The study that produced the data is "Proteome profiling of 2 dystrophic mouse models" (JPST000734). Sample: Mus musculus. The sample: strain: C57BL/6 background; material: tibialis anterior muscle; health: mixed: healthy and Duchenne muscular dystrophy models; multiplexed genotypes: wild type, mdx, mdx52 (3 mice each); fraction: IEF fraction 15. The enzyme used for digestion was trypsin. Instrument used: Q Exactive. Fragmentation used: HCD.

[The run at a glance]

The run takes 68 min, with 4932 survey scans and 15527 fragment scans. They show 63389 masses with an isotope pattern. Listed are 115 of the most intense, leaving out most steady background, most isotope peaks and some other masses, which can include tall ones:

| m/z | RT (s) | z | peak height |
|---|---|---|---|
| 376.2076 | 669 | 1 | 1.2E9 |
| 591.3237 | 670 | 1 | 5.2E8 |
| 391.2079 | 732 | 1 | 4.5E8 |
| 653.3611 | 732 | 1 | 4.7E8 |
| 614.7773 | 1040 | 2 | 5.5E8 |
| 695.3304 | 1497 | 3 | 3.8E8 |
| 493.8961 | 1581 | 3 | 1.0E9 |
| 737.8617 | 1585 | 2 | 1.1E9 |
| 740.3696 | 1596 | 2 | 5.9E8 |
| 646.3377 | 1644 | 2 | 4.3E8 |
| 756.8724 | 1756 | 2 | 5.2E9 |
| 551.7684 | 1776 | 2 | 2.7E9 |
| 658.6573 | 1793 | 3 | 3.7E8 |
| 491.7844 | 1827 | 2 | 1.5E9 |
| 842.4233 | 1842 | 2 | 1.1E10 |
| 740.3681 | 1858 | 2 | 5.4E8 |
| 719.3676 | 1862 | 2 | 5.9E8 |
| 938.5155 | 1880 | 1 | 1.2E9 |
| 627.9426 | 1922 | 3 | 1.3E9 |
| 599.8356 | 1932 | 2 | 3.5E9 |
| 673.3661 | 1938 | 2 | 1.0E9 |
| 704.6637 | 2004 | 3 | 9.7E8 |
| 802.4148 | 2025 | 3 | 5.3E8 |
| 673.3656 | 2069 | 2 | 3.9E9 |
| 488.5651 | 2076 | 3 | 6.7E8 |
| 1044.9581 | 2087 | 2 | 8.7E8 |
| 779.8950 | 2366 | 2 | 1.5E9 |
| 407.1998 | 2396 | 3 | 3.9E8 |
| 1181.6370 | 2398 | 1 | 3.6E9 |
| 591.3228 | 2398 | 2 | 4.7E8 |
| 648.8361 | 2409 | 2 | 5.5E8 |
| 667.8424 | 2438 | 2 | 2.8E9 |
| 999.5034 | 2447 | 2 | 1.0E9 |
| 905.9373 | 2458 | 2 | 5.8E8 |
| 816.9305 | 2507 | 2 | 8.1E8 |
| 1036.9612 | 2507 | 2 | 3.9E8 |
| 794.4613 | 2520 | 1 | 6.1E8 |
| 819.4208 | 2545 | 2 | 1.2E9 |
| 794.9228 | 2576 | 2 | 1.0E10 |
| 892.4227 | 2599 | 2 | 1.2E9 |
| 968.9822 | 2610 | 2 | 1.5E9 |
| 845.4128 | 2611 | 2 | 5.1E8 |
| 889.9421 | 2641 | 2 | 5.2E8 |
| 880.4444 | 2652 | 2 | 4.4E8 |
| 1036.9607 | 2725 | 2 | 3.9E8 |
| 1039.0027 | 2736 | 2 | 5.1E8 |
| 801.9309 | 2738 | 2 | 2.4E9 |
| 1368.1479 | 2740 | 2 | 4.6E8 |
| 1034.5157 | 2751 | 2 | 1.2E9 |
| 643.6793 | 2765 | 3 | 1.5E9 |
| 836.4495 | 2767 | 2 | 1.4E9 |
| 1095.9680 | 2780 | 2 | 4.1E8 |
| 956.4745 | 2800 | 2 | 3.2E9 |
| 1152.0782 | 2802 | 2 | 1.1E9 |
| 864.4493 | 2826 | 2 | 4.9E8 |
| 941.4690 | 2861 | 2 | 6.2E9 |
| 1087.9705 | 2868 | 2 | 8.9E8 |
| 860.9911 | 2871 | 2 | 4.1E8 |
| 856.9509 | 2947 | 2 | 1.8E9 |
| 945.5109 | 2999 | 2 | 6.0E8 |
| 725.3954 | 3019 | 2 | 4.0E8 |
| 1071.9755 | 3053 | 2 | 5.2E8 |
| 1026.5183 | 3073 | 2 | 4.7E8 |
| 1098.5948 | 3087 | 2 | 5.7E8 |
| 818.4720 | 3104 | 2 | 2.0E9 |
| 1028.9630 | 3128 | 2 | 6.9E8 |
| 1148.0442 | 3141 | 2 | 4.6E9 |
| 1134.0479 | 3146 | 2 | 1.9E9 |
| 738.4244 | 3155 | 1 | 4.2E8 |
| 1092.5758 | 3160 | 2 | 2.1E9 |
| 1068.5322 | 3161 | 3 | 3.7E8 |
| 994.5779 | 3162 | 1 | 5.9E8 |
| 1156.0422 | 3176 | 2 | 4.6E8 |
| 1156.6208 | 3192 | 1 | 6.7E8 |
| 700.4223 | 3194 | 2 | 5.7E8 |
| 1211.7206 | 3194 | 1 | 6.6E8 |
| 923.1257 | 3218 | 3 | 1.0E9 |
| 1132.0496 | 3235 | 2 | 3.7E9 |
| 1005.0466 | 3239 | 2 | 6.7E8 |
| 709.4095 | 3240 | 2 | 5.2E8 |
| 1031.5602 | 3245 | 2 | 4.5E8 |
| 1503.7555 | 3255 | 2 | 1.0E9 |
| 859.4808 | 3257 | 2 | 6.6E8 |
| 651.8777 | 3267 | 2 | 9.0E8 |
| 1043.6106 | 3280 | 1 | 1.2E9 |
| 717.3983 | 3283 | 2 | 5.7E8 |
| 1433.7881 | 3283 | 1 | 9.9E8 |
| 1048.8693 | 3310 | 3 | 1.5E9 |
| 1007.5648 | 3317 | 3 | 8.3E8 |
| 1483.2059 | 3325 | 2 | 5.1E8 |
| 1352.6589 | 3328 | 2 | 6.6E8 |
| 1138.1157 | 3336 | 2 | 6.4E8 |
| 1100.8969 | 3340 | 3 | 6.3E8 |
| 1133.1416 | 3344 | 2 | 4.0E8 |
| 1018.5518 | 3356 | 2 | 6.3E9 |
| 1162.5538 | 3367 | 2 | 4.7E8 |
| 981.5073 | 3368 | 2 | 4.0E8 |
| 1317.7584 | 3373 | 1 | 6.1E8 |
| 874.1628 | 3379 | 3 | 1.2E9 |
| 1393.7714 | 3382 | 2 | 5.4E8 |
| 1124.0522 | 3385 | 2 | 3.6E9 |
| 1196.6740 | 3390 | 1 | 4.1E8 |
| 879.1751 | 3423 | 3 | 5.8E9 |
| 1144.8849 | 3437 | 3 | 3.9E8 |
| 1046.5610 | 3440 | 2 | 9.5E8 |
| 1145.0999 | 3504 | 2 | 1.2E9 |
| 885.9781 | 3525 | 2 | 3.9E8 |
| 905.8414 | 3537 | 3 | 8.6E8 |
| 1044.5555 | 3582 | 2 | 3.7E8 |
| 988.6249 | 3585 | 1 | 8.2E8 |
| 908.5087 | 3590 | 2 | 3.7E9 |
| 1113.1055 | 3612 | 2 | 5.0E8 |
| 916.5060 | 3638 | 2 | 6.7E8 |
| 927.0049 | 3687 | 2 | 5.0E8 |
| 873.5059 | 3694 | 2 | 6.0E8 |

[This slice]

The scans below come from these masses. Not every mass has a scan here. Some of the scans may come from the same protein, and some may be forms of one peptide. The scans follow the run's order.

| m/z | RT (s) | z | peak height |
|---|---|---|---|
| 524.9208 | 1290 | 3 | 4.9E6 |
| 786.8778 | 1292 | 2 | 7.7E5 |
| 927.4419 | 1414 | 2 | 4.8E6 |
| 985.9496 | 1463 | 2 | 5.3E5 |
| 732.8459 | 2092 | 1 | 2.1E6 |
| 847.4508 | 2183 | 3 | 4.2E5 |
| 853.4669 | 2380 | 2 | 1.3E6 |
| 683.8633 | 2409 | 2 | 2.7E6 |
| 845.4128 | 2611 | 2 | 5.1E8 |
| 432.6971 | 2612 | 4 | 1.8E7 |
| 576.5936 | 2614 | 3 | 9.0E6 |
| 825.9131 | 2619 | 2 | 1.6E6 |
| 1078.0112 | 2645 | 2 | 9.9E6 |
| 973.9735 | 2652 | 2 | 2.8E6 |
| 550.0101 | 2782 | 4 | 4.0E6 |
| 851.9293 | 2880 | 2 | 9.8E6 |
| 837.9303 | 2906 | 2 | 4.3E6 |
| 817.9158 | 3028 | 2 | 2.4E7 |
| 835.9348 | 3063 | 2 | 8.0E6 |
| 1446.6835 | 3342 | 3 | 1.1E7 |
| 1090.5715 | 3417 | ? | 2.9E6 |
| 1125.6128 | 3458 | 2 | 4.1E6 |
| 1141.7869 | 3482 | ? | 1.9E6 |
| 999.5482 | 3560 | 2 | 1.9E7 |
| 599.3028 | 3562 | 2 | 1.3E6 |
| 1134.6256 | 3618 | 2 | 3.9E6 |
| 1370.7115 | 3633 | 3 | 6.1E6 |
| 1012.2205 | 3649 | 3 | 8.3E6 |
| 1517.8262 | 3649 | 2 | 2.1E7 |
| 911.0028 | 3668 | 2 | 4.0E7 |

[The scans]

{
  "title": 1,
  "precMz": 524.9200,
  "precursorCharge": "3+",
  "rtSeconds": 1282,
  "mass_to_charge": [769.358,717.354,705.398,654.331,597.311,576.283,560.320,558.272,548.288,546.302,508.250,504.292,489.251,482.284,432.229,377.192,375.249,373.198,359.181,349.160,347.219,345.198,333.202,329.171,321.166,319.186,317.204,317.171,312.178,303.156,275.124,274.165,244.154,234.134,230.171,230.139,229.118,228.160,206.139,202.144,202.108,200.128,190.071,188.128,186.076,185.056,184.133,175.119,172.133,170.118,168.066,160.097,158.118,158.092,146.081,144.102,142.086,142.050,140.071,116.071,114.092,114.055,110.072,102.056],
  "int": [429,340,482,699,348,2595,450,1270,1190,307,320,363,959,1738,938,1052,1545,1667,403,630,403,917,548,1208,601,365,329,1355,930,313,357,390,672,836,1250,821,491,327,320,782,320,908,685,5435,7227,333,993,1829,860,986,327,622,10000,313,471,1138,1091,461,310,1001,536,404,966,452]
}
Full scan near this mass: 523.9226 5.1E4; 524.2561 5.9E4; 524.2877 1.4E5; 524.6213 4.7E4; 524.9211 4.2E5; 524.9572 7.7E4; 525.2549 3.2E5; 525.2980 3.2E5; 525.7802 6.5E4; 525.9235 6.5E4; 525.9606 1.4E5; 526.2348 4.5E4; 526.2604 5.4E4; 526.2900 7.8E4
Rank 1: [TMT6plex]-SDGSLDDGDGIHR
P(correct): 0.99
Not ruled out: none close
Peak assignments: y1+ = 175.119 | y2+ = 312.178 | y4+ = 482.284 | y5+ = 597.311 | y6+ = 654.331 | y7+ = 769.358 | b1+ = 317.204 | b2+ = 432.229 | b3+ = 489.251 | b4+ = 576.283 | y1-NH3+ = 158.092 | b4-H2O+ = 558.272 | a4+ = 548.288 | immonium H = 110.072 | cleaved tag = 230.171

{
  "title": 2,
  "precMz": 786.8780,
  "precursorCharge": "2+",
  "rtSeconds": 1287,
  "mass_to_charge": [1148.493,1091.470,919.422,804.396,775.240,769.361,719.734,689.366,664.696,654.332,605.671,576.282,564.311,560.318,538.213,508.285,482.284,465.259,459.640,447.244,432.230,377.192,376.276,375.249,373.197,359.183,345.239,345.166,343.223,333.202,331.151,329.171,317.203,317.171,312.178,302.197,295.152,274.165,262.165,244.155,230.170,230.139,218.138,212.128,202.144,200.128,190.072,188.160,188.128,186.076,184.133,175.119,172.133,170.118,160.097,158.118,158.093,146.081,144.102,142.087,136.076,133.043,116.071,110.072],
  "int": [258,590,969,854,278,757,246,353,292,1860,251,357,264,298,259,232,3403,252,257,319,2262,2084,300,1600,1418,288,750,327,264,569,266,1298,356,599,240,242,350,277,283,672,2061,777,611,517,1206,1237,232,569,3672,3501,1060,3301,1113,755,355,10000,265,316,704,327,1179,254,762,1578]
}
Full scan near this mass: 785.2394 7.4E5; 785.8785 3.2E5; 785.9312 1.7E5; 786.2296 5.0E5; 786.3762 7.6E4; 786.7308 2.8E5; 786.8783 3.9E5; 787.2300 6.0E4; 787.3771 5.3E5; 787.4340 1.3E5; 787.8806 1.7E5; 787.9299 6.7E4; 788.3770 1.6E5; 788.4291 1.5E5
Same neutral mass as scan 1, at another charge and at about the same time. Recurring here: that scan's b1+, b2+, b4+, y1+, y2+, y4+, y6+ and y7+.
Rank 1: [TMT6plex]-SDGSLDDGDGIHR
P(correct): 0.99
Not ruled out: none close
Peak assignments: y1+ = 175.119 | y2+ = 312.178 | y4+ = 482.284 | y6+ = 654.332 | y7+ = 769.361 | b1+ = 317.203 | b2+ = 432.230 | b4+ = 576.282 | b5+ = 689.366 | b6+ = 804.396 | b7+ = 919.422 | b9+ = 1091.470 | b10+ = 1148.493 | y1-NH3+ = 158.093 | y2-NH3+ = 295.152 | y4-NH3+ = 465.259 | immonium H = 110.072 | cleaved tag = 230.170

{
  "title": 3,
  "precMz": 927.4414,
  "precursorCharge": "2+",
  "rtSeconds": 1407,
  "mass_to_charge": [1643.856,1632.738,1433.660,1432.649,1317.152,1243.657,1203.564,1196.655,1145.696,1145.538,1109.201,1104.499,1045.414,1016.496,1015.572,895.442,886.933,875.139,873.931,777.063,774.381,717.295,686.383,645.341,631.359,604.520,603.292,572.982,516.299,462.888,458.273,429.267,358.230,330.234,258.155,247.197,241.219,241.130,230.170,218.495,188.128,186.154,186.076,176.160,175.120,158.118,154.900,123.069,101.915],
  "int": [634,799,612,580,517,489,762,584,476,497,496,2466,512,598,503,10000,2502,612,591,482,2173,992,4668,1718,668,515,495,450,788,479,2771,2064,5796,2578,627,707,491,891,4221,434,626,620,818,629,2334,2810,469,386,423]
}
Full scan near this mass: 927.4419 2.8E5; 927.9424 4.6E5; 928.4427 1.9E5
Rank 1: [TMT6plex]-QASEENTDVETVM[Oxidation]R
P(correct): 0.99
Not ruled out: none close
Peak assignments: y1+ = 175.120 | b1+ = 358.230 | b2+ = 429.267 | b3+ = 516.299 | b4+ = 645.341 | b5+ = 774.381 | b8+ = 1104.499 | b9+ = 1203.564 | b11+ = 1433.660 | y2-CH4SO+ = 258.155 | y4-CH4SO+ = 458.273 | y6-CH4SO+ = 686.383 | y9-CH4SO+ = 1016.496 | y10-CH4SO+ = 1145.538 | y13-CH4SO+ = 1432.649 | a1+ = 330.234 | precursor-CH4SO++ = 895.442 | cleaved tag = 230.170

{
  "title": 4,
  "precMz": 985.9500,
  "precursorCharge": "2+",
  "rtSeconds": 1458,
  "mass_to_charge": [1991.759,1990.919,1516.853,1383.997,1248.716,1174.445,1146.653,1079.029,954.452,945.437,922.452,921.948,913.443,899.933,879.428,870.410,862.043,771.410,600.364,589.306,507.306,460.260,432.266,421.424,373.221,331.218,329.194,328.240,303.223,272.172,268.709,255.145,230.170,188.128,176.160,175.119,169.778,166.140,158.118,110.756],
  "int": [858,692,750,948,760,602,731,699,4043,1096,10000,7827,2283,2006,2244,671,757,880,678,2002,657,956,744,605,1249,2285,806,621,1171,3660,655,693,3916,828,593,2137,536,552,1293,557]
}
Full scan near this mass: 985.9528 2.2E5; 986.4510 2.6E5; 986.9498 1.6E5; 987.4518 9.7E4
Rank 1: [TMT6plex]-TEEM[Oxidation]VQTEEM[Oxidation]ETPR
P(correct): 0.90
Not ruled out: none close
Peak assignments: y1+ = 175.119 | y2+ = 272.172 | y3+ = 373.221 | b1+ = 331.218 | b2+ = 460.260 | b3+ = 589.306 | y2-NH3+ = 255.145 | b5-CH4SO+ = 771.410 | a1+ = 303.223 | a2+ = 432.266 | cleaved tag = 230.170

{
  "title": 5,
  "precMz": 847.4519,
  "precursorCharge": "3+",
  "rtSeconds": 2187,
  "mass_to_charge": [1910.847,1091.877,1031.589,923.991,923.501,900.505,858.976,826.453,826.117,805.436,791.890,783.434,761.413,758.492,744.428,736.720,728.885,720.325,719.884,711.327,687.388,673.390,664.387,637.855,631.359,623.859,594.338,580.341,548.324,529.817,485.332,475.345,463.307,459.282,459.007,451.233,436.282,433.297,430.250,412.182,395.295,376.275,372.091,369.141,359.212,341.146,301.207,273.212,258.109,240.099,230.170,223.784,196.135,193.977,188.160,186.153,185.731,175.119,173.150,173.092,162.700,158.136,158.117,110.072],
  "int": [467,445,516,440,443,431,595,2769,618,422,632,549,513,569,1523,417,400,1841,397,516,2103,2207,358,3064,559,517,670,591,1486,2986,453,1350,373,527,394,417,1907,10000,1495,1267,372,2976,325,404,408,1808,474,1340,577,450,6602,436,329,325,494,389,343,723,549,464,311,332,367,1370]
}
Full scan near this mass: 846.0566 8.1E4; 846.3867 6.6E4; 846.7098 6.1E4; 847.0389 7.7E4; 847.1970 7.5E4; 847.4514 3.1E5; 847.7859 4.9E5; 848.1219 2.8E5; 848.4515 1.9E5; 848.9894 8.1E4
Rank 1: [TMT6plex]-AEVGK[TMT6plex]DESVITEEM[Oxidation]N[Deamidated]GK[TMT6plex]
P(correct): 0.90
Not ruled out: none close
Peak assignments: y1+ = 376.275 | y2+ = 433.297 | y3+ = 548.324 | b1+ = 301.207 | b2+ = 430.250 | b6++ = 529.817 | b7++ = 594.338 | b8++ = 637.855 | b9++ = 687.388 | b12++ = 858.976 | b13++ = 923.501 | y4-CH4SO+ = 631.359 | a1+ = 273.212 | precursor-CH4SO+++ = 826.117 | cleaved tag = 230.170

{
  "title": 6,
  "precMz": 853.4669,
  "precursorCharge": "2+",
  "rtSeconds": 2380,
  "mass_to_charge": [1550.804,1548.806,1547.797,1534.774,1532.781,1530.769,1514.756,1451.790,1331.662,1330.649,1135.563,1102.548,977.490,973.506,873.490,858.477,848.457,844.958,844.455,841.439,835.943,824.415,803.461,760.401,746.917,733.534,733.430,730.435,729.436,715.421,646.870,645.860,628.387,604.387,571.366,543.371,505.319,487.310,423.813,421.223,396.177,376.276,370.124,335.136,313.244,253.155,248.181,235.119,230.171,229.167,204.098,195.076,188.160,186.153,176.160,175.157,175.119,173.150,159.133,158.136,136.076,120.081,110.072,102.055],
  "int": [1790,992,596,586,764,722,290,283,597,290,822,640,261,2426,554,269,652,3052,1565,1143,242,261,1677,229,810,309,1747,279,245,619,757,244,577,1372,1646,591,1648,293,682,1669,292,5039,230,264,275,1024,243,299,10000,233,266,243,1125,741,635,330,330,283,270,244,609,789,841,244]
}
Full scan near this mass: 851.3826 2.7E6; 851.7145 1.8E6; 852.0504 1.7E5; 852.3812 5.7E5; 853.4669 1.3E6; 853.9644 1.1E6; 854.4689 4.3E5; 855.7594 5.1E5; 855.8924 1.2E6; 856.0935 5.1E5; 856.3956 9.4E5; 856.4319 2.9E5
Rank 1: [TMT6plex]-ERLTEDEVEK[TMT6plex]
P(correct): 0.90
Not ruled out: none close
Peak assignments: y1+ = 376.276 | y2+ = 505.319 | y3+ = 604.387 | y4+ = 733.430 | y5+ = 848.457 | y6+ = 977.490 | b3+ = 628.387 | b4+ = 729.436 | b5+ = 858.477 | b6+ = 973.506 | b7+ = 1102.548 | b9+ = 1330.649 | y4-H2O+ = 715.421 | b5-NH3+ = 841.439 | b5-NH3++ = 421.223 | a2+ = 487.310 | precursor-H2O++ = 844.455 | precursor-NH3++ = 844.958 | immonium E = 102.055

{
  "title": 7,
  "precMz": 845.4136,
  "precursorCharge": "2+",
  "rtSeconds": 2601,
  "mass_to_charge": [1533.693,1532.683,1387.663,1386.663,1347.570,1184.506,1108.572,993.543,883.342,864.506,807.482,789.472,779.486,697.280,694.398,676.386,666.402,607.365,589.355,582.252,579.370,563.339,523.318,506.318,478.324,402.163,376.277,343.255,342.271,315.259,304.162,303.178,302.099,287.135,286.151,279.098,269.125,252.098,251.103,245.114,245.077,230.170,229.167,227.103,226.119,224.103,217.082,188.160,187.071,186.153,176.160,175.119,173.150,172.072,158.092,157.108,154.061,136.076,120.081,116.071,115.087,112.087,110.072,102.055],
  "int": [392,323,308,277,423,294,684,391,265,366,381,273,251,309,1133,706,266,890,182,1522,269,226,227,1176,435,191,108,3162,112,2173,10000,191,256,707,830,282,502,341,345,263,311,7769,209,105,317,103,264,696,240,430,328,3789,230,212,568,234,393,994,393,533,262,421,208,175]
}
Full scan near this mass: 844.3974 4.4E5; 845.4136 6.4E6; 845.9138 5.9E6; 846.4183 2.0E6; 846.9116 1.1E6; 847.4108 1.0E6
Rank 1: [TMT6plex]-IYTSIGEDYDER
P(correct): 0.99
Not ruled out: none close
Peak assignments: y1+ = 175.119 | y2+ = 304.162 | y4+ = 582.252 | y5+ = 697.280 | y7+ = 883.342 | y10+ = 1184.506 | y11+ = 1347.570 | b1+ = 343.255 | b2+ = 506.318 | b3+ = 607.365 | b4+ = 694.398 | b5+ = 807.482 | b6+ = 864.506 | b7+ = 993.543 | b8+ = 1108.572 | b10+ = 1386.663 | y1-H2O+ = 157.108 | y1-NH3+ = 158.092 | y2-H2O+ = 286.151 | y2-NH3+ = 287.135 | y3-NH3+ = 402.163 | b3-H2O+ = 589.355 | b4-H2O+ = 676.386 | b5-H2O+ = 789.472 | a1+ = 315.259 | a2+ = 478.324 | a3+ = 579.370 | a4+ = 666.402 | a5+ = 779.486 | internal GE = 187.071 | internal ED-CO = 217.082 | internal ED = 245.077 | internal DY-CO = 251.103 | internal DY = 279.098 | internal GED = 302.099 | immonium E = 102.055 | immonium R-NH3 = 112.087 | immonium Y = 136.076 | cleaved tag = 230.170 | b10+ isotope = 1387.663

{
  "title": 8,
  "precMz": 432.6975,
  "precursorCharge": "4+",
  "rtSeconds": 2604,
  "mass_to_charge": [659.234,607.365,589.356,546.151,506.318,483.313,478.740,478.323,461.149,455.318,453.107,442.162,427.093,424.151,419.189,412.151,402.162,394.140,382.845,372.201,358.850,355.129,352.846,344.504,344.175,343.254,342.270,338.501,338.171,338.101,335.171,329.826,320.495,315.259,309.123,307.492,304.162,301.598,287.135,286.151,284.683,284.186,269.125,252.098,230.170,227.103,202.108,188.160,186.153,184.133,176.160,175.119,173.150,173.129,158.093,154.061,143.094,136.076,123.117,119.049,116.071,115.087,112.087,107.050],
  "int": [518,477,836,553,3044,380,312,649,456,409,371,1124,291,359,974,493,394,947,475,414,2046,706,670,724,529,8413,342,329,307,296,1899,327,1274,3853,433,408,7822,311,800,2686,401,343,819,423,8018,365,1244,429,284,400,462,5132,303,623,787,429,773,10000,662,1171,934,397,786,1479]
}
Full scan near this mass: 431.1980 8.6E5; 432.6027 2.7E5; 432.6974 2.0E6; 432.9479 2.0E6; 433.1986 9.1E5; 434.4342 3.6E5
Against scan 7, this peptide measures about 37.95 Da heavier. Recurring here: scan 7's b1+, b2+, b3+, y1+ and y2+.
Rank 1: [TMT6plex]-IYTSIGEDYDER with a calcium ion in place of two protons (+37.947 Da) (unlocalised)
P(correct): 0.90
Not ruled out: none close
Peak assignments: y1+ = 175.119 | y2+ = 304.162 | y3+ = 419.189 | y7++ = 461.149 | b1+ = 343.254 | b2+ = 506.318 | b3+ = 607.365 | y1-NH3+ = 158.093 | y2-H2O+ = 286.151 | y2-NH3+ = 287.135 | y3-NH3+ = 402.162 | b3-H2O+ = 589.356 | a1+ = 315.259 | a2+ = 478.323 | immonium R-NH3 = 112.087 | immonium Y = 136.076 | cleaved tag = 230.170

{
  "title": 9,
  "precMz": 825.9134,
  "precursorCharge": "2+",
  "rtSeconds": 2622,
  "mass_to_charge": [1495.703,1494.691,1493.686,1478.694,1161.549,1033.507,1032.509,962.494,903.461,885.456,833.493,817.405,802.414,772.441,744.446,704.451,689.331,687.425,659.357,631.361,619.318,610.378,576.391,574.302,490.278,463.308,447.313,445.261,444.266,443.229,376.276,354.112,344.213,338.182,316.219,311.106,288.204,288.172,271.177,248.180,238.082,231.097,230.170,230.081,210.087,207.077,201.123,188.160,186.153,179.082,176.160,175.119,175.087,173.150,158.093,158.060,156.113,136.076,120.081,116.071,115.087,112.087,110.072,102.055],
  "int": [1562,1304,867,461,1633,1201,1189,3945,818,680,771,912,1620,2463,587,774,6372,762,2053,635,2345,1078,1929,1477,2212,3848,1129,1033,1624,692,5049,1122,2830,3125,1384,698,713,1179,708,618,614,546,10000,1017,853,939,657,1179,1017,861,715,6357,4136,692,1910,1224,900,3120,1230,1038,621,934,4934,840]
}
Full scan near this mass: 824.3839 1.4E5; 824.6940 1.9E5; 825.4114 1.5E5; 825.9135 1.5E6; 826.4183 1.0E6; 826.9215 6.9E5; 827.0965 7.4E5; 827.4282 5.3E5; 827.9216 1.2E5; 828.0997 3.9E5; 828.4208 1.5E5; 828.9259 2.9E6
Rank 1: [TMT6plex]-NTEDLTEEW[Oxidation]LR
P(correct): 0.90
Not ruled out: none close
Peak assignments: y1+ = 175.119 | y2+ = 288.204 | y3+ = 490.278 | y4+ = 619.318 | y7+ = 962.494 | b1+ = 344.213 | b2+ = 445.261 | b3+ = 574.302 | b4+ = 689.331 | b5+ = 802.414 | b6+ = 903.461 | b7+ = 1032.509 | b8+ = 1161.549 | y1-NH3+ = 158.093 | y2-NH3+ = 271.177 | b6-H2O+ = 885.456 | a1+ = 316.219 | precursor-NH3++ = 817.405 | immonium E = 102.055 | immonium R-NH3 = 112.087 | cleaved tag = 230.170 | b7+ isotope = 1033.507

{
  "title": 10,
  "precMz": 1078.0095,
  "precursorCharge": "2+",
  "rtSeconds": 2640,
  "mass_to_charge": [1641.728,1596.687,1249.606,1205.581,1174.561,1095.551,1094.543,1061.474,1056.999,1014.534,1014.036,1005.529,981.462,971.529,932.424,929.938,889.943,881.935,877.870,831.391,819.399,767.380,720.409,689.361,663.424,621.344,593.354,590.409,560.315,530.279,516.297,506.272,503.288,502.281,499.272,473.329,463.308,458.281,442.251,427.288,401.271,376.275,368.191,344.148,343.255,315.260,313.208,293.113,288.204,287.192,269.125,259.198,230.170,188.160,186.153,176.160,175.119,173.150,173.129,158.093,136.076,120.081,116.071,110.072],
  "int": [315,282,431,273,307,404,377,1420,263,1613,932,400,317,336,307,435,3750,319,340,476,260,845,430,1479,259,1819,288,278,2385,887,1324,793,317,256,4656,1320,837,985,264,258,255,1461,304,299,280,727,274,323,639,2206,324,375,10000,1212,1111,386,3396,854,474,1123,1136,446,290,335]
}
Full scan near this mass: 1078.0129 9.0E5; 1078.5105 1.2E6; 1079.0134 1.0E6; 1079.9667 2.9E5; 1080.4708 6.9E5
Rank 1: [TMT6plex]-GPDW[Dioxidation]NTELYEEGGATVR
P(correct): 0.90
Not ruled out: none close
Peak assignments: y1+ = 175.119 | y5+ = 503.288 | y6+ = 560.315 | y7+ = 689.361 | y9+ = 981.462 | y10+ = 1094.543 | b1+ = 287.192 | b3+ = 499.272 | b5+ = 831.391 | b6+ = 932.424 | b7+ = 1061.474 | b8+ = 1174.561 | y1-NH3+ = 158.093 | y11-H2O+ = 1205.581 | y15-NH3++ = 877.870 | a1+ = 259.198 | immonium Y = 136.076 | cleaved tag = 230.170 | y10+ isotope = 1095.551

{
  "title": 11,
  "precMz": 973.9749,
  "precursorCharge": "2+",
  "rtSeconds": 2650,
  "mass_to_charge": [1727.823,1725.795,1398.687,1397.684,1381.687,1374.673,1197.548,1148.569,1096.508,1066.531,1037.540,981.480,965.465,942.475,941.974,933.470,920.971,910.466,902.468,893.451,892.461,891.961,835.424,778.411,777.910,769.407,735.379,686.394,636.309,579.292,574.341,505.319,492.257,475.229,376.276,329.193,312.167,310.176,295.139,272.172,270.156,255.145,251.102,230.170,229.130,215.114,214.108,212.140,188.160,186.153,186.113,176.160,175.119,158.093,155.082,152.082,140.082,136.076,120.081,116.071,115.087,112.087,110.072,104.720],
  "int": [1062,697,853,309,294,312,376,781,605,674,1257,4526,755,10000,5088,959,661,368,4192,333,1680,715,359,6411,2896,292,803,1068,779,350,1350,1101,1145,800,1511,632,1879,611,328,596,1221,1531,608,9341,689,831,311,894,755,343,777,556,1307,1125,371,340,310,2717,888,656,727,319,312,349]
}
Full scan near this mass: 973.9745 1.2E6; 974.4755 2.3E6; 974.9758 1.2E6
Rank 1: [TMT6plex]-IDK[Succinyl]TDYM[Oxidation]VGSYGPR
P(correct): 0.85
Not ruled out: none close
Peak assignments: y1+ = 175.119 | y2+ = 272.172 | y3+ = 329.193 | y4+ = 492.257 | y5+ = 579.292 | y6+ = 636.309 | y7+ = 735.379 | b3+ = 686.394 | b5+ = 902.468 | y1-NH3+ = 158.093 | y2-NH3+ = 255.145 | y3-NH3+ = 312.167 | y4-NH3+ = 475.229 | y9-CH4SO+ = 981.480 | y10-CH4SO+ = 1096.508 | y11-CH4SO+ = 1197.548 | b7-CH4SO+ = 1148.569 | precursor-CH4SO++ = 941.974 | precursor-NH3++ = 965.465 | immonium R-NH3 = 112.087 | immonium Y = 136.076 | cleaved tag = 230.170 | precursor-CH4SO++ isotope = 942.475

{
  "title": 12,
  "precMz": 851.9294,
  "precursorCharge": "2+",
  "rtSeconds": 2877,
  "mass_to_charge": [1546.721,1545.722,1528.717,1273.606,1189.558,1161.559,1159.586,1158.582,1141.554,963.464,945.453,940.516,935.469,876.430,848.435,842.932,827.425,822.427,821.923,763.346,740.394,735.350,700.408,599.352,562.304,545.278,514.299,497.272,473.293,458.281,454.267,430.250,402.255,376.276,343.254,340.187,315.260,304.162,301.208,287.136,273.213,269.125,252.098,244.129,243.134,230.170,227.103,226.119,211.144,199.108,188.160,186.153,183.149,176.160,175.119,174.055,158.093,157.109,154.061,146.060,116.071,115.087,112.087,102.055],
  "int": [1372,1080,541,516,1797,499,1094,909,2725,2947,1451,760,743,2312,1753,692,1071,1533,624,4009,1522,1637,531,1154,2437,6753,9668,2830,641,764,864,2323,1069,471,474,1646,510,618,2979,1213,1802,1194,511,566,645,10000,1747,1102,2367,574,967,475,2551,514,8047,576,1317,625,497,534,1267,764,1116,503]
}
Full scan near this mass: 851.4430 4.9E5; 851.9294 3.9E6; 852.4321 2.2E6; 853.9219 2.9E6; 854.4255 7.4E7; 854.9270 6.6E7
Rank 1: [TMT6plex]-AEDW[Dioxidation]LSPEPLER
P(correct): 0.90
Not ruled out: none close
Peak assignments: y1+ = 175.119 | y2+ = 304.162 | y4+ = 514.299 | y6+ = 740.394 | y7+ = 827.425 | y8+ = 940.516 | y9+ = 1158.582 | y10+ = 1273.606 | b1+ = 301.208 | b2+ = 430.250 | b3+ = 545.278 | b4+ = 763.346 | b5+ = 876.430 | b6+ = 963.464 | b8+ = 1189.558 | y1-H2O+ = 157.109 | y1-NH3+ = 158.093 | y2-NH3+ = 287.136 | y4-NH3+ = 497.272 | y9-NH3+ = 1141.554 | b6-H2O+ = 945.453 | a1+ = 273.213 | a2+ = 402.255 | a4+ = 735.350 | a5+ = 848.435 | a6+ = 935.469 | a8+ = 1161.559 | internal PL-CO = 183.149 | internal PE-CO = 199.108 | internal PL = 211.144 | internal PE = 227.103 | internal LE = 243.134 | internal EPL = 340.187 | immonium E = 102.055 | immonium R-NH3 = 112.087 | cleaved tag = 230.170 | y9+ isotope = 1159.586

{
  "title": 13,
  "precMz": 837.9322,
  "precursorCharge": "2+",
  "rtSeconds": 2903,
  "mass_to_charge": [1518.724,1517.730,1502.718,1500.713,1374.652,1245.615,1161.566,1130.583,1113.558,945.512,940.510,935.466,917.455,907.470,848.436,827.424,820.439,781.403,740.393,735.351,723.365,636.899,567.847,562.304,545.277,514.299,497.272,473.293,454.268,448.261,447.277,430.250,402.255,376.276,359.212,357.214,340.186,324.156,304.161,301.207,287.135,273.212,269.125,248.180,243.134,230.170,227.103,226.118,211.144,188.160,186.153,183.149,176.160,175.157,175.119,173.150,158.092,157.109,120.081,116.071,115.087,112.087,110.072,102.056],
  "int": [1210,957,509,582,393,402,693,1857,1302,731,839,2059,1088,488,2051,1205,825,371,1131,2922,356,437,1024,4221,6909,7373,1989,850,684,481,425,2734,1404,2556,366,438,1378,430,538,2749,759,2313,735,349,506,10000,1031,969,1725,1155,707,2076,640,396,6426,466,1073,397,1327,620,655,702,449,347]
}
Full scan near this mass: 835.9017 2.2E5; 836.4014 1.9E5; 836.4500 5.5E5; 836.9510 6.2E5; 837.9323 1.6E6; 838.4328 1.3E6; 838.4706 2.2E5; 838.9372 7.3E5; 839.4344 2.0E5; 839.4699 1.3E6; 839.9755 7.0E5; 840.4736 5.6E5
Compared with scan 12, the neutral mass is about 27.99 Da lighter. Recurring here: scan 12's b2+, b3+, y1+, y2+, y4+, y6+, y7+ and y8+. Moved by the same mass: scan 12's b4+ to 735.351, b5+ to 848.436, b6+ to 935.466, b8+ to 1161.566, y9+ to 1130.583.
Rank 1: [TMT6plex]-AEDW[Trp->Kynurenin]LSPEPLER
P(correct): 0.90
Not ruled out: none close
Peak assignments: y1+ = 175.119 | y2+ = 304.161 | y4+ = 514.299 | y6+ = 740.393 | y7+ = 827.424 | y8+ = 940.510 | y9+ = 1130.583 | y10+ = 1245.615 | y11+ = 1374.652 | b1+ = 301.207 | b2+ = 430.250 | b3+ = 545.277 | b4+ = 735.351 | b5+ = 848.436 | b6+ = 935.466 | b8+ = 1161.566 | y1-H2O+ = 157.109 | y1-NH3+ = 158.092 | y2-NH3+ = 287.135 | y4-NH3+ = 497.272 | y6-NH3+ = 723.365 | y9-NH3+ = 1113.558 | b6-H2O+ = 917.455 | a1+ = 273.212 | a2+ = 402.255 | a5+ = 820.439 | a6+ = 907.470 | internal PL-CO = 183.149 | internal PL = 211.144 | internal PE = 227.103 | internal LE = 243.134 | internal PEP = 324.156 | internal EPL = 340.186 | immonium E = 102.056 | immonium R-NH3 = 112.087 | cleaved tag = 230.170

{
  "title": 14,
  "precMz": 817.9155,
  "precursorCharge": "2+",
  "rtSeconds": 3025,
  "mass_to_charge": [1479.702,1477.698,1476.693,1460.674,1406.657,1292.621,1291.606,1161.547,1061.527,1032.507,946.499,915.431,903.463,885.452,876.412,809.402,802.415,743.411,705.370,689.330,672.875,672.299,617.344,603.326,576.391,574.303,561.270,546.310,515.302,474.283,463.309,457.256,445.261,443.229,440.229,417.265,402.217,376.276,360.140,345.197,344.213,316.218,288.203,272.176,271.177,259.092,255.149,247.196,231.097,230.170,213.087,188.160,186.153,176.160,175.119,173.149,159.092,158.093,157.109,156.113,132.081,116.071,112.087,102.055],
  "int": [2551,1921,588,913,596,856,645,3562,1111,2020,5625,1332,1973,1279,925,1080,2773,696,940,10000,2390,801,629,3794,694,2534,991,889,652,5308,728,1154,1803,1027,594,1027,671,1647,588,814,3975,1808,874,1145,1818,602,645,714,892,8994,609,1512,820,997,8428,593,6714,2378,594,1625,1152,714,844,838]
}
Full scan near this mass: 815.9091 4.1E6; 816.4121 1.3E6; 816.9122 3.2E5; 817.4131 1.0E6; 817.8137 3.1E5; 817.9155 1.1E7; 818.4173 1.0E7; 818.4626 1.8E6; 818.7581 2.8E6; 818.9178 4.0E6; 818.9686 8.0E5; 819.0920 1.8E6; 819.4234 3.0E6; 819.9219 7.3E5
Against scan 9, the neutral mass is about 16.00 Da lighter. Shared peaks include that scan's b3+, b4+, b5+, b6+, b7+, b8+, y1+ and y2+. Shifted by that mass: that scan's y3+ to 474.283, y4+ to 603.326, y7+ to 946.499.
Rank 1: [TMT6plex]-NTEDLTEEWLR
P(correct): 0.99
Not ruled out: none close
Peak assignments: y1+ = 175.119 | y2+ = 288.203 | y3+ = 474.283 | y4+ = 603.326 | y7+ = 946.499 | y8+ = 1061.527 | y10+ = 1291.606 | b1+ = 344.213 | b2+ = 445.261 | b3+ = 574.303 | b4+ = 689.330 | b5+ = 802.415 | b6+ = 903.463 | b7+ = 1032.507 | b8+ = 1161.547 | y1-H2O+ = 157.109 | y1-NH3+ = 158.093 | y2-NH3+ = 271.177 | y3-NH3+ = 457.256 | b4-NH3+ = 672.299 | b6-H2O+ = 885.452 | a1+ = 316.218 | a2+ = 417.265 | a3+ = 546.310 | precursor-NH3++ = 809.402 | internal TE-H2O = 213.087 | internal TE = 231.097 | internal EE = 259.092 | internal TEE = 360.140 | immonium E = 102.055 | immonium R-NH3 = 112.087 | immonium W = 159.092 | cleaved tag = 230.170

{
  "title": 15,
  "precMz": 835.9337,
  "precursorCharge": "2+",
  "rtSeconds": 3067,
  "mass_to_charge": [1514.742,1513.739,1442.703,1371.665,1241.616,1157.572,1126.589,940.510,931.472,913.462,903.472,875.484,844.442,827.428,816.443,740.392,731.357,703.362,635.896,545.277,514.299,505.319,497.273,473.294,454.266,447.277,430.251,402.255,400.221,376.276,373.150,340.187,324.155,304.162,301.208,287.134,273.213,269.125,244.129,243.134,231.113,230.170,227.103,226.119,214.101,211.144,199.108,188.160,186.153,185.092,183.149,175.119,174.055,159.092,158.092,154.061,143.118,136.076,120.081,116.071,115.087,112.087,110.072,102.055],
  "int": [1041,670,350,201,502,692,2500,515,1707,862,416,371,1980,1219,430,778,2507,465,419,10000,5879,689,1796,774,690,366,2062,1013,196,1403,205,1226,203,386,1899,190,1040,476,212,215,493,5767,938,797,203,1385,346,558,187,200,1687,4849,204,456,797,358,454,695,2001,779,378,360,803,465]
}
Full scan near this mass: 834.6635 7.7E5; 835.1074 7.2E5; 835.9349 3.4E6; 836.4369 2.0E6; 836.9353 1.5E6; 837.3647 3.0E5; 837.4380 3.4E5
Against scan 13, the neutral mass is about 4.00 Da lighter. The peaks in common include scan 13's b2+, b3+, y1+, y2+, y4+, y6+, y7+ and y8+. Moved by the same mass: scan 13's b4+ to 731.357, b5+ to 844.442, b6+ to 931.472, b8+ to 1157.572, y9+ to 1126.589.
Rank 1: [TMT6plex]-AEDWLSPEPLER
P(correct): 0.99
Not ruled out: none close
Peak assignments: y1+ = 175.119 | y2+ = 304.162 | y4+ = 514.299 | y6+ = 740.392 | y7+ = 827.428 | y8+ = 940.510 | y9+ = 1126.589 | y10+ = 1241.616 | b1+ = 301.208 | b2+ = 430.251 | b3+ = 545.277 | b4+ = 731.357 | b5+ = 844.442 | b6+ = 931.472 | b8+ = 1157.572 | y1-NH3+ = 158.092 | y2-NH3+ = 287.134 | y3-NH3+ = 400.221 | y4-NH3+ = 497.273 | b6-H2O+ = 913.462 | a1+ = 273.213 | a2+ = 402.255 | a4+ = 703.362 | a5+ = 816.443 | internal PL-CO = 183.149 | internal SP = 185.092 | internal PE-CO = 199.108 | internal PL = 211.144 | internal PE = 227.103 | internal LE = 243.134 | internal PEP = 324.155 | internal EPL = 340.187 | immonium E = 102.055 | immonium R-NH3 = 112.087 | immonium W = 159.092 | cleaved tag = 230.170

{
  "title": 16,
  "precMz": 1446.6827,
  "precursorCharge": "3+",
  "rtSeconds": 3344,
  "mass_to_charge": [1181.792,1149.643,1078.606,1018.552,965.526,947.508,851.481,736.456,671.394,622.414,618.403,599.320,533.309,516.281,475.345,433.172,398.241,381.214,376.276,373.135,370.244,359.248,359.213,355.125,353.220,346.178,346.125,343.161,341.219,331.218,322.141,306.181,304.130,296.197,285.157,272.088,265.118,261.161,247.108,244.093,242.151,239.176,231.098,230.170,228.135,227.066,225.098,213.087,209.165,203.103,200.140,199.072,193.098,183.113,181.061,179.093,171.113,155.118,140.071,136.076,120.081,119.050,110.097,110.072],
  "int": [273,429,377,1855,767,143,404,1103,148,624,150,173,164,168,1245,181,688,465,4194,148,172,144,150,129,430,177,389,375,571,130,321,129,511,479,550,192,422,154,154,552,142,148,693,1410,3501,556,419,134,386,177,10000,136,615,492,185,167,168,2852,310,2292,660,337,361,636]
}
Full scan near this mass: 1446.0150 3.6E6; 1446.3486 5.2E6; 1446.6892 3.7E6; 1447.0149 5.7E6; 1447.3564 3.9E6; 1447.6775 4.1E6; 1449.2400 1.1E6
Rank 1: [TMT6plex]-LGYTEDQVVSC[Carbamidomethyl]DFNSNSHSSTFDAGAGIALNDNFVK[TMT6plex]
P(correct): 0.60
Not ruled out: none close
Peak assignments: y1+ = 376.276 | y2+ = 475.345 | y3+ = 622.414 | y4+ = 736.456 | y5+ = 851.481 | y6+ = 965.526 | y7+ = 1078.606 | y8+ = 1149.643 | y1-NH3+ = 359.248 | y6-H2O+ = 947.508 | internal AGI = 242.151 | internal DAG = 244.093 | internal GYT-H2O = 304.130 | internal GYT = 322.141 | internal DQV = 343.161 | internal TED = 346.125 | internal EDQ-H2O = 355.125 | internal EDQ = 373.135 | immonium H = 110.072 | immonium F = 120.081 | immonium Y = 136.076 | cleaved tag = 230.170

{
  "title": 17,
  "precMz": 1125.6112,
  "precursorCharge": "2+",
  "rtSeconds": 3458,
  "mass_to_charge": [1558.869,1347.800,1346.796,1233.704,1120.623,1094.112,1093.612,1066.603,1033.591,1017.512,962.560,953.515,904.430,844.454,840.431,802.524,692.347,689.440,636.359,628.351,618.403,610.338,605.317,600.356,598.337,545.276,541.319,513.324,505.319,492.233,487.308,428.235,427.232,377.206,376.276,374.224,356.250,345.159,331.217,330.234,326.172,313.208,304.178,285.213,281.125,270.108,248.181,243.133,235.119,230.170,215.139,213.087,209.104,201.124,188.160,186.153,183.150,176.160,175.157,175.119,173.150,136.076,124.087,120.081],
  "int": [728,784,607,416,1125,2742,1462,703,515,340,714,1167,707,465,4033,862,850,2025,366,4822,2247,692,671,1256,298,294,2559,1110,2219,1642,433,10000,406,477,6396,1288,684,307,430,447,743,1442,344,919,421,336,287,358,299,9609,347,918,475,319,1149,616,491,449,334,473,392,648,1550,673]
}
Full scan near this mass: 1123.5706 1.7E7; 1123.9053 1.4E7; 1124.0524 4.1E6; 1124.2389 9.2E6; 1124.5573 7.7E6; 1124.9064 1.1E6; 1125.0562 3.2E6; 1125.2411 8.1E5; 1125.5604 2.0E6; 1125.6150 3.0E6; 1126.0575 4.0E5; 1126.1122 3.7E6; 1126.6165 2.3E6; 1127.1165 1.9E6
Rank 1: [TMT6plex]-M[Oxidation]DLSPDLISAC[Carbamidomethyl]LALEK[TMT6plex]
P(correct): 0.99
Not ruled out: none close
Peak assignments: y1+ = 376.276 | y2+ = 505.319 | y3+ = 618.403 | y4+ = 689.440 | y5+ = 802.524 | y6+ = 962.560 | y7+ = 1033.591 | y8+ = 1120.623 | y9+ = 1233.704 | y10+ = 1346.796 | y12+ = 1558.869 | b1+ = 377.206 | b2+ = 492.233 | b3+ = 605.317 | b4+ = 692.347 | b6+ = 904.430 | b7+ = 1017.512 | y2-H2O+ = 487.308 | b2-CH4SO+ = 428.235 | b3-CH4SO+ = 541.319 | b4-CH4SO+ = 628.351 | b6-CH4SO+ = 840.431 | b7-CH4SO+ = 953.515 | b8-CH4SO+ = 1066.603 | precursor-CH4SO++ = 1093.612 | internal PDL = 326.172 | internal AC[Carbamidomethyl]L = 345.159 | cleaved tag = 230.170 | precursor-CH4SO++ isotope = 1094.112 | y10+ isotope = 1347.800

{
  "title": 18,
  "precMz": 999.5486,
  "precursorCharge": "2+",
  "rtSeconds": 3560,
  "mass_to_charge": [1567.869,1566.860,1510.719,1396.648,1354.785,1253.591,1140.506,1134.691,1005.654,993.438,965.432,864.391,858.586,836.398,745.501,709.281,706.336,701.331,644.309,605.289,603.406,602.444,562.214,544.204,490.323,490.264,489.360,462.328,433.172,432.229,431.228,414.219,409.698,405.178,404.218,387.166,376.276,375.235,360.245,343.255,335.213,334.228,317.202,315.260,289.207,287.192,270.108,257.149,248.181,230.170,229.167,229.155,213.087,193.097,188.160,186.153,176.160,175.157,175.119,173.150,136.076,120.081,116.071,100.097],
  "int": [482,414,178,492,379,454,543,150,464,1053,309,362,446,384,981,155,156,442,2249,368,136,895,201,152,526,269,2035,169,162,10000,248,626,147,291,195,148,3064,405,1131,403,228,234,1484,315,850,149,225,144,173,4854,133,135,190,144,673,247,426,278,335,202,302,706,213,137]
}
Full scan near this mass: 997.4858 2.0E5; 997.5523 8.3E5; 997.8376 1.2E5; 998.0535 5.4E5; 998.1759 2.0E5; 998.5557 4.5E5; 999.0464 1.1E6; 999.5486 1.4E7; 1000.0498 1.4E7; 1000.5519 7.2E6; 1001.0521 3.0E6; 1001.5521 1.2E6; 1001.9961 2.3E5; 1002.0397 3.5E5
Rank 1: [TMT6plex]-SDPDGYEFLE[Methyl]ILK[TMT6plex]
P(correct): 0.90
Not ruled out: none close
Peak assignments: y1+ = 376.276 | y2+ = 489.360 | y3+ = 602.444 | y4+ = 745.501 | y5+ = 858.586 | y6+ = 1005.654 | y7+ = 1134.691 | y9+ = 1354.785 | y11+ = 1566.860 | b1+ = 317.202 | b2+ = 432.229 | b4+ = 644.309 | b5+ = 701.331 | b6+ = 864.391 | b7+ = 993.438 | b8+ = 1140.506 | b9+ = 1253.591 | b10+ = 1396.648 | b2-H2O+ = 414.219 | a1+ = 289.207 | a6+ = 836.398 | internal DP = 213.087 | internal LE[Methyl]-CO = 229.155 | internal LE[Methyl] = 257.149 | internal PDG = 270.108 | internal FLE[Methyl] = 404.218 | internal PDGY = 433.172 | internal PDGYE = 562.214 | internal PDGYEF = 709.281 | immonium F = 120.081 | immonium Y = 136.076 | cleaved tag = 230.170 | y11+ isotope = 1567.869

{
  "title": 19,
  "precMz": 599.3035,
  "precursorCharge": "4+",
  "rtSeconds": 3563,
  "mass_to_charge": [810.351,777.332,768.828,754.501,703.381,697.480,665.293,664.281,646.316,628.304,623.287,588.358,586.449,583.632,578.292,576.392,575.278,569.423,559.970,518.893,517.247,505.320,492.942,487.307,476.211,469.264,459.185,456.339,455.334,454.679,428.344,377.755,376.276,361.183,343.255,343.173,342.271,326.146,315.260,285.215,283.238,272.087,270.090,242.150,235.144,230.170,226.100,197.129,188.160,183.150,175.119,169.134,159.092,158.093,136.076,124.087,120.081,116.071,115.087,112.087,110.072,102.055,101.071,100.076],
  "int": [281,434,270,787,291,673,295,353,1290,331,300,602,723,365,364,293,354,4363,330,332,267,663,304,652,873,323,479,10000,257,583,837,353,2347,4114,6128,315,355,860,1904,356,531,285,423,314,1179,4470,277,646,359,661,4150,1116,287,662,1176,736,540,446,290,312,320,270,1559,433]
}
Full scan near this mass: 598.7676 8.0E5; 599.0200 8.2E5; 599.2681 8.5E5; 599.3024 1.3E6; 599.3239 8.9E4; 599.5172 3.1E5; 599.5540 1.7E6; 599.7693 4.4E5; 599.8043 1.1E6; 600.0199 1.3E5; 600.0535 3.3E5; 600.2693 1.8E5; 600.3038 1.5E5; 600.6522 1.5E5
Rank 1: [TMT6plex]-IILQGSPVVQMAEDAVDGER with a calcium ion in place of two protons (+37.947 Da) (unlocalised)
P(correct): 0.90
Not ruled out: none close
Peak assignments: y1+ = 175.119 | y3+ = 361.183 | y4+ = 476.211 | y5+ = 575.278 | y6+ = 646.316 | y14++ = 777.332 | b1+ = 343.255 | b2+ = 456.339 | b3+ = 569.423 | b4+ = 697.480 | b5+ = 754.501 | y1-NH3+ = 158.093 | y3-H2O+ = 343.173 | y4-NH3+ = 459.185 | y6-H2O+ = 628.304 | a1+ = 315.260 | a2+ = 428.344 | internal PV-CO = 169.134 | internal PV = 197.129 | internal LQ = 242.150 | immonium Q = 101.071 | immonium E = 102.055 | immonium R-NH3 = 112.087 | cleaved tag = 230.170

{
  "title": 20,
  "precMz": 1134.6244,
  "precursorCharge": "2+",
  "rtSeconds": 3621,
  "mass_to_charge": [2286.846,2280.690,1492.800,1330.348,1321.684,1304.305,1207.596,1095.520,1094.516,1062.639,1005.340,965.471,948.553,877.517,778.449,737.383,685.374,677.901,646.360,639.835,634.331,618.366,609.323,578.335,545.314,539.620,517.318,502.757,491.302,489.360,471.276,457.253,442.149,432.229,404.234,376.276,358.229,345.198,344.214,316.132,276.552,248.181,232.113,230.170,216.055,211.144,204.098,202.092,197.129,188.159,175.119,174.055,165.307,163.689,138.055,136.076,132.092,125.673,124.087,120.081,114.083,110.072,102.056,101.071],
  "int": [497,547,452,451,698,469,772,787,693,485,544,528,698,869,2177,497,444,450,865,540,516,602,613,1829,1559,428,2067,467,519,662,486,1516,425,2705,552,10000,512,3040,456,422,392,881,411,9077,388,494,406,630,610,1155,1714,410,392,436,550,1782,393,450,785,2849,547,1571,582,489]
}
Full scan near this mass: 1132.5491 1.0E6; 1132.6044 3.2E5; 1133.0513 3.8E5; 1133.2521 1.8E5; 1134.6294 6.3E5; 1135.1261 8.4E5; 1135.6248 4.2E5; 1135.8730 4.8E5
Rank 1: [TMT6plex]-DSITTW[Dioxidation]EILAVSLSDK[TMT6plex]
P(correct): 0.85
Not ruled out: none close
Peak assignments: y1+ = 376.276 | y2+ = 491.302 | y3+ = 578.335 | y5+ = 778.449 | y6+ = 877.517 | y7+ = 948.553 | b1+ = 345.198 | b2+ = 432.229 | b3+ = 545.314 | b4+ = 646.360 | b6+ = 965.471 | b7+ = 1094.516 | b8+ = 1207.596 | a2+ = 404.234 | a3+ = 517.318 | a4+ = 618.366 | immonium E = 102.056 | cleaved tag = 230.170 | b7+ isotope = 1095.520

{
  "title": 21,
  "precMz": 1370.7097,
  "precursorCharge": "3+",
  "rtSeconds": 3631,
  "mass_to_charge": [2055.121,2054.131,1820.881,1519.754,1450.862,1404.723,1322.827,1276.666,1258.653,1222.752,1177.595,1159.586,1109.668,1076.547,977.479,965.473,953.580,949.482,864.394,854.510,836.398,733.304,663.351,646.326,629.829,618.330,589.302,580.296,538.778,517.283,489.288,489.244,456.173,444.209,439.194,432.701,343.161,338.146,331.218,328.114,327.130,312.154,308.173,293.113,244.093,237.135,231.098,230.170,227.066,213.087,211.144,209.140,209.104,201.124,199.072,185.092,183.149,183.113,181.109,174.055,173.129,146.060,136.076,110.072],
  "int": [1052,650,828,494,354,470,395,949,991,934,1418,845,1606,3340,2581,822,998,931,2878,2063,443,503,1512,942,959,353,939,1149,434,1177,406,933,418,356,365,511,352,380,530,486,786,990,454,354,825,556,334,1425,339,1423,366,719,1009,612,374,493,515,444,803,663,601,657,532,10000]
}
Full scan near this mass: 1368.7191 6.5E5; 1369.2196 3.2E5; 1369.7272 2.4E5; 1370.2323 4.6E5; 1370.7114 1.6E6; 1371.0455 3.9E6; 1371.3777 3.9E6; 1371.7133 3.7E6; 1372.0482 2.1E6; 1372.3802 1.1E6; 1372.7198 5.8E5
Rank 1: [TMT6plex]-TGEEW[Dioxidation]LVTVQDTEAHVPDVYEEVLGVVPITTLGPR
P(correct): 0.90
Not ruled out: none close
Peak assignments: y8+ = 854.510 | y9+ = 953.580 | y11+ = 1109.668 | y12+ = 1222.752 | y14+ = 1450.862 | y19+ = 2054.131 | b1+ = 331.218 | b3+ = 517.283 | b4+ = 646.326 | b5+ = 864.394 | b6+ = 977.479 | b7+ = 1076.547 | b8+ = 1177.595 | b9+ = 1276.666 | b10+ = 1404.723 | b11+ = 1519.754 | b14+ = 1820.881 | b8-H2O+ = 1159.586 | b9-H2O+ = 1258.653 | a3+ = 489.288 | a4+ = 618.330 | a5+ = 836.398 | a6+ = 949.482 | internal VT-CO = 173.129 | internal AH-CO = 181.109 | internal VT-H2O = 183.113 | internal PI-CO = 183.149 | internal PD-CO = 185.092 | internal VT = 201.124 | internal AH = 209.104 | internal HV-CO = 209.140 | internal PI = 211.144 | internal PD = 213.087 | internal TE = 231.098 | internal HV = 237.135 | internal QD = 244.093 | internal YE = 293.113 | internal AHV = 308.173 | internal VPD = 312.154 | internal EAH = 338.146 | internal VQD = 343.161 | internal TEAH = 439.194 | internal TVQD = 444.209 | internal PDVYEE = 733.304 | immonium H = 110.072 | immonium Y = 136.076 | cleaved tag = 230.170 | y19+ isotope = 2055.121

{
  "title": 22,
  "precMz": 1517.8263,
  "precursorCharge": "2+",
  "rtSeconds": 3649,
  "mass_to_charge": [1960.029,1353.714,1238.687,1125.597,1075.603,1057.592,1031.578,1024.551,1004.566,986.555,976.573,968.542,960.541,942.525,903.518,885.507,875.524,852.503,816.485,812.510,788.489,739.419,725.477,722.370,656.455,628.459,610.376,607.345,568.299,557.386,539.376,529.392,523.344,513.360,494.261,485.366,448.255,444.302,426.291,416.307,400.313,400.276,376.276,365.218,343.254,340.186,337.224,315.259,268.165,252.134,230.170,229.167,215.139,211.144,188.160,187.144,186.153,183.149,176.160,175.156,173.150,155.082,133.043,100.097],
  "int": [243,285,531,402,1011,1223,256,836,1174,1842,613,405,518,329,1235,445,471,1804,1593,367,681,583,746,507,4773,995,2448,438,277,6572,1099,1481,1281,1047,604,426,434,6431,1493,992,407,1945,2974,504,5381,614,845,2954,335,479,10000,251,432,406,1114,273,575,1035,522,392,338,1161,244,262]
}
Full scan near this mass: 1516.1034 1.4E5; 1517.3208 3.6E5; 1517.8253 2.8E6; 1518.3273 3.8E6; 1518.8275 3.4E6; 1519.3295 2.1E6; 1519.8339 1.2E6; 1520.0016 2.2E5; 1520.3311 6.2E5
Rank 1: [TMT6plex]-LTLVC[Carbamidomethyl]STAPGPLELDLTGDLESFK[TMT6plex]
P(correct): 0.99
Not ruled out: none close
Peak assignments: y1+ = 376.276 | y2+ = 523.344 | y3+ = 610.376 | y4+ = 739.419 | y5+ = 852.503 | y7+ = 1024.551 | y8+ = 1125.597 | y9+ = 1238.687 | y10+ = 1353.714 | b1+ = 343.254 | b2+ = 444.302 | b3+ = 557.386 | b4+ = 656.455 | b5+ = 816.485 | b6+ = 903.518 | b7+ = 1004.566 | b8+ = 1075.603 | b2-H2O+ = 426.291 | b3-H2O+ = 539.376 | b6-H2O+ = 885.507 | b7-H2O+ = 986.555 | b8-H2O+ = 1057.592 | a1+ = 315.259 | a2+ = 416.307 | a3+ = 529.392 | a4+ = 628.459 | a5+ = 788.489 | a6+ = 875.524 | a7+ = 976.573 | internal PG = 155.082 | internal PL-CO = 183.149 | internal TL-CO = 187.144 | internal PL = 211.144 | internal TL = 215.139 | internal PGP = 252.134 | internal GPL = 268.165 | internal PLE = 340.186 | internal PGPL = 365.218 | internal PGPLE = 494.261 | internal PLELD = 568.299 | internal PGPLEL = 607.345 | immonium C(cam) = 133.043 | cleaved tag = 230.170

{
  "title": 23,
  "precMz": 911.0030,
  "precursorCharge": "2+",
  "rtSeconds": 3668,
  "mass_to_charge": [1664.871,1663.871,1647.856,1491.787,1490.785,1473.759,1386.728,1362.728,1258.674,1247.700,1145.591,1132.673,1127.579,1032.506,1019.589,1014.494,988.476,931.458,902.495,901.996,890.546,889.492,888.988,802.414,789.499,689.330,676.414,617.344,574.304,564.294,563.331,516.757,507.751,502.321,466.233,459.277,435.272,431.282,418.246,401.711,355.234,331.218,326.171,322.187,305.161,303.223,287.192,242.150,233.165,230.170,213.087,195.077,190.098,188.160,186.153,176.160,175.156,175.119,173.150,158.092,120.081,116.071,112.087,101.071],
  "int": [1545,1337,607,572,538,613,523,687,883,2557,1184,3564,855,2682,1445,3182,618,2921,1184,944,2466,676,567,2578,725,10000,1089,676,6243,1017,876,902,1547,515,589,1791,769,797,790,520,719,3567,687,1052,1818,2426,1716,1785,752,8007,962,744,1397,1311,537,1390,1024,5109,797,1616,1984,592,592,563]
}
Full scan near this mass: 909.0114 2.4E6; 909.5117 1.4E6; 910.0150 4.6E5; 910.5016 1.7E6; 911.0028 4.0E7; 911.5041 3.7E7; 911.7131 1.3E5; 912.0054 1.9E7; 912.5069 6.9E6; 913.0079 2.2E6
Rank 1: [TMT6plex]-TQDDIETILQLFR
P(correct): 0.99
Not ruled out: none close
Peak assignments: y1+ = 175.119 | y2+ = 322.187 | y3+ = 435.272 | y4+ = 563.331 | y5+ = 676.414 | y6+ = 789.499 | y7+ = 890.546 | y8+ = 1019.589 | y9+ = 1132.673 | y10+ = 1247.700 | y11+ = 1362.728 | y12+ = 1490.785 | b1+ = 331.218 | b2+ = 459.277 | b3+ = 574.304 | b4+ = 689.330 | b5+ = 802.414 | b6+ = 931.458 | b7+ = 1032.506 | b8+ = 1145.591 | b9+ = 1258.674 | b10+ = 1386.728 | y1-NH3+ = 158.092 | y2-NH3+ = 305.161 | y3-NH3+ = 418.246 | y12-NH3+ = 1473.759 | b7-H2O+ = 1014.494 | b8-H2O+ = 1127.579 | a1+ = 303.223 | a2+ = 431.282 | precursor-H2O++ = 901.996 | precursor-NH3++ = 902.495 | internal LQ = 242.150 | internal ILQ = 355.234 | immonium Q = 101.071 | immonium R-NH3 = 112.087 | immonium F = 120.081 | cleaved tag = 230.170 | y12+ isotope = 1491.787

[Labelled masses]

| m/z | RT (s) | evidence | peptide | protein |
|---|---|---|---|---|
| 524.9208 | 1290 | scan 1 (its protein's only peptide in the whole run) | [TMT6plex]-SDGSLDDGDGIHR | Serinc1 (rests on one peptide) |
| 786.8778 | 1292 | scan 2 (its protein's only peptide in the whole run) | [TMT6plex]-SDGSLDDGDGIHR | Serinc1 (rests on one peptide) |
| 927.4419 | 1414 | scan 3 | [TMT6plex]-QASEENTDVETVM[Oxidation]R | Svil |
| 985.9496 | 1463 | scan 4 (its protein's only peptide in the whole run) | [TMT6plex]-TEEM[Oxidation]VQTEEM[Oxidation]ETPR | Bag1 (rests on one peptide) |
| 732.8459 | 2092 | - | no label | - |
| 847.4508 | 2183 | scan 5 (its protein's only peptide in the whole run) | [TMT6plex]-AEVGK[TMT6plex]DESVITEEM[Oxidation]N[Deamidated]GK[TMT6plex] | Epb41l2 (rests on one peptide) |
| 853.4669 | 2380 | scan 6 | [TMT6plex]-ERLTEDEVEK[TMT6plex] | Myl3 |
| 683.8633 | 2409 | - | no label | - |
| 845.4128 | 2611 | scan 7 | [TMT6plex]-IYTSIGEDYDER | Phb1 |
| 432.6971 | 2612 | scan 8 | [TMT6plex]-IYTSIGEDYDER with a calcium ion in place of two protons (+37.947 Da) (unlocalised) | Phb1 |
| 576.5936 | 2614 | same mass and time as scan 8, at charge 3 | [TMT6plex]-IYTSIGEDYDER and a calcium ion in place of two protons (+37.947 Da), position not fixed by the fragments | Phb1 |
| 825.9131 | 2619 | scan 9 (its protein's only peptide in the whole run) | [TMT6plex]-NTEDLTEEW[Oxidation]LR | Gmfb (rests on one peptide) |
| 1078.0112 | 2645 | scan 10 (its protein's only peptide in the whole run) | [TMT6plex]-GPDW[Dioxidation]NTELYEEGGATVR | Phka1 (rests on one peptide) |
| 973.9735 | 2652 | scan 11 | [TMT6plex]-IDK[Succinyl]TDYM[Oxidation]VGSYGPR | Arhgdia |
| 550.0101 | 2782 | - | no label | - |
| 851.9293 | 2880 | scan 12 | [TMT6plex]-AEDW[Dioxidation]LSPEPLER | Svil |
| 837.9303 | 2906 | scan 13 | [TMT6plex]-AEDW[Trp->Kynurenin]LSPEPLER | Svil |
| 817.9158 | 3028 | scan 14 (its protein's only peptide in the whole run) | [TMT6plex]-NTEDLTEEWLR | Gmfb (rests on one peptide) |
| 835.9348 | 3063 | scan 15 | [TMT6plex]-AEDWLSPEPLER | Svil |
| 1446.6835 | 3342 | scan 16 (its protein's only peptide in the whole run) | [TMT6plex]-LGYTEDQVVSC[Carbamidomethyl]DFNSNSHSSTFDAGAGIALNDNFVK[TMT6plex] (uncertain) | Gapdh, if the peptide is right (rests on one peptide) |
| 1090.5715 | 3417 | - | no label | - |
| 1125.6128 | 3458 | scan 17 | [TMT6plex]-M[Oxidation]DLSPDLISAC[Carbamidomethyl]LALEK[TMT6plex] | Kank2 |
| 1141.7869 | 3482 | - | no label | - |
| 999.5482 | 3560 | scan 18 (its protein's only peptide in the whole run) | [TMT6plex]-SDPDGYEFLE[Methyl]ILK[TMT6plex] | Casq2 (rests on one peptide) |
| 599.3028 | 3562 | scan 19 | [TMT6plex]-IILQGSPVVQMAEDAVDGER + a calcium ion in place of two protons (+37.947 Da) (site open) | C3 |
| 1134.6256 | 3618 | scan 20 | [TMT6plex]-DSITTW[Dioxidation]EILAVSLSDK[TMT6plex] | C3 |
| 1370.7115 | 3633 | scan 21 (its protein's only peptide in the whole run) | [TMT6plex]-TGEEW[Dioxidation]LVTVQDTEAHVPDVYEEVLGVVPITTLGPR | Mvp (rests on one peptide) |
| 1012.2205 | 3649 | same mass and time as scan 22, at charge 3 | [TMT6plex]-LTLVC[Carbamidomethyl]STAPGPLELDLTGDLESFK[TMT6plex] | Arhgdia |
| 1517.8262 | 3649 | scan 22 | [TMT6plex]-LTLVC[Carbamidomethyl]STAPGPLELDLTGDLESFK[TMT6plex] | Arhgdia |
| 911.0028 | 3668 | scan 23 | [TMT6plex]-TQDDIETILQLFR | Kank2 |

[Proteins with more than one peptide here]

- Scans 3, 12, 13 and 15: 2 peptides of Supervillin (Svil, Q8K4L3). These scans cover residues 407-418 and 995-1008 of its 2170 residues.
- Scans 11 and 22: 2 peptides of Rho GDP-dissociation inhibitor 1 (Arhgdia, Q99PT1). These scans cover residues 75-98 and 139-152 of its 204 residues.
- Scans 17 and 23: 2 peptides of KN motif and ankyrin repeat domain-containing protein 2 (Kank2, Q8BX02). These scans cover residues 580-595 and 707-719 of its 843 residues.
- Scans 19 and 20: 2 peptides of Complement C3 (C3, P01027). These scans cover residues 797-812 and 980-999 of its 1663 residues.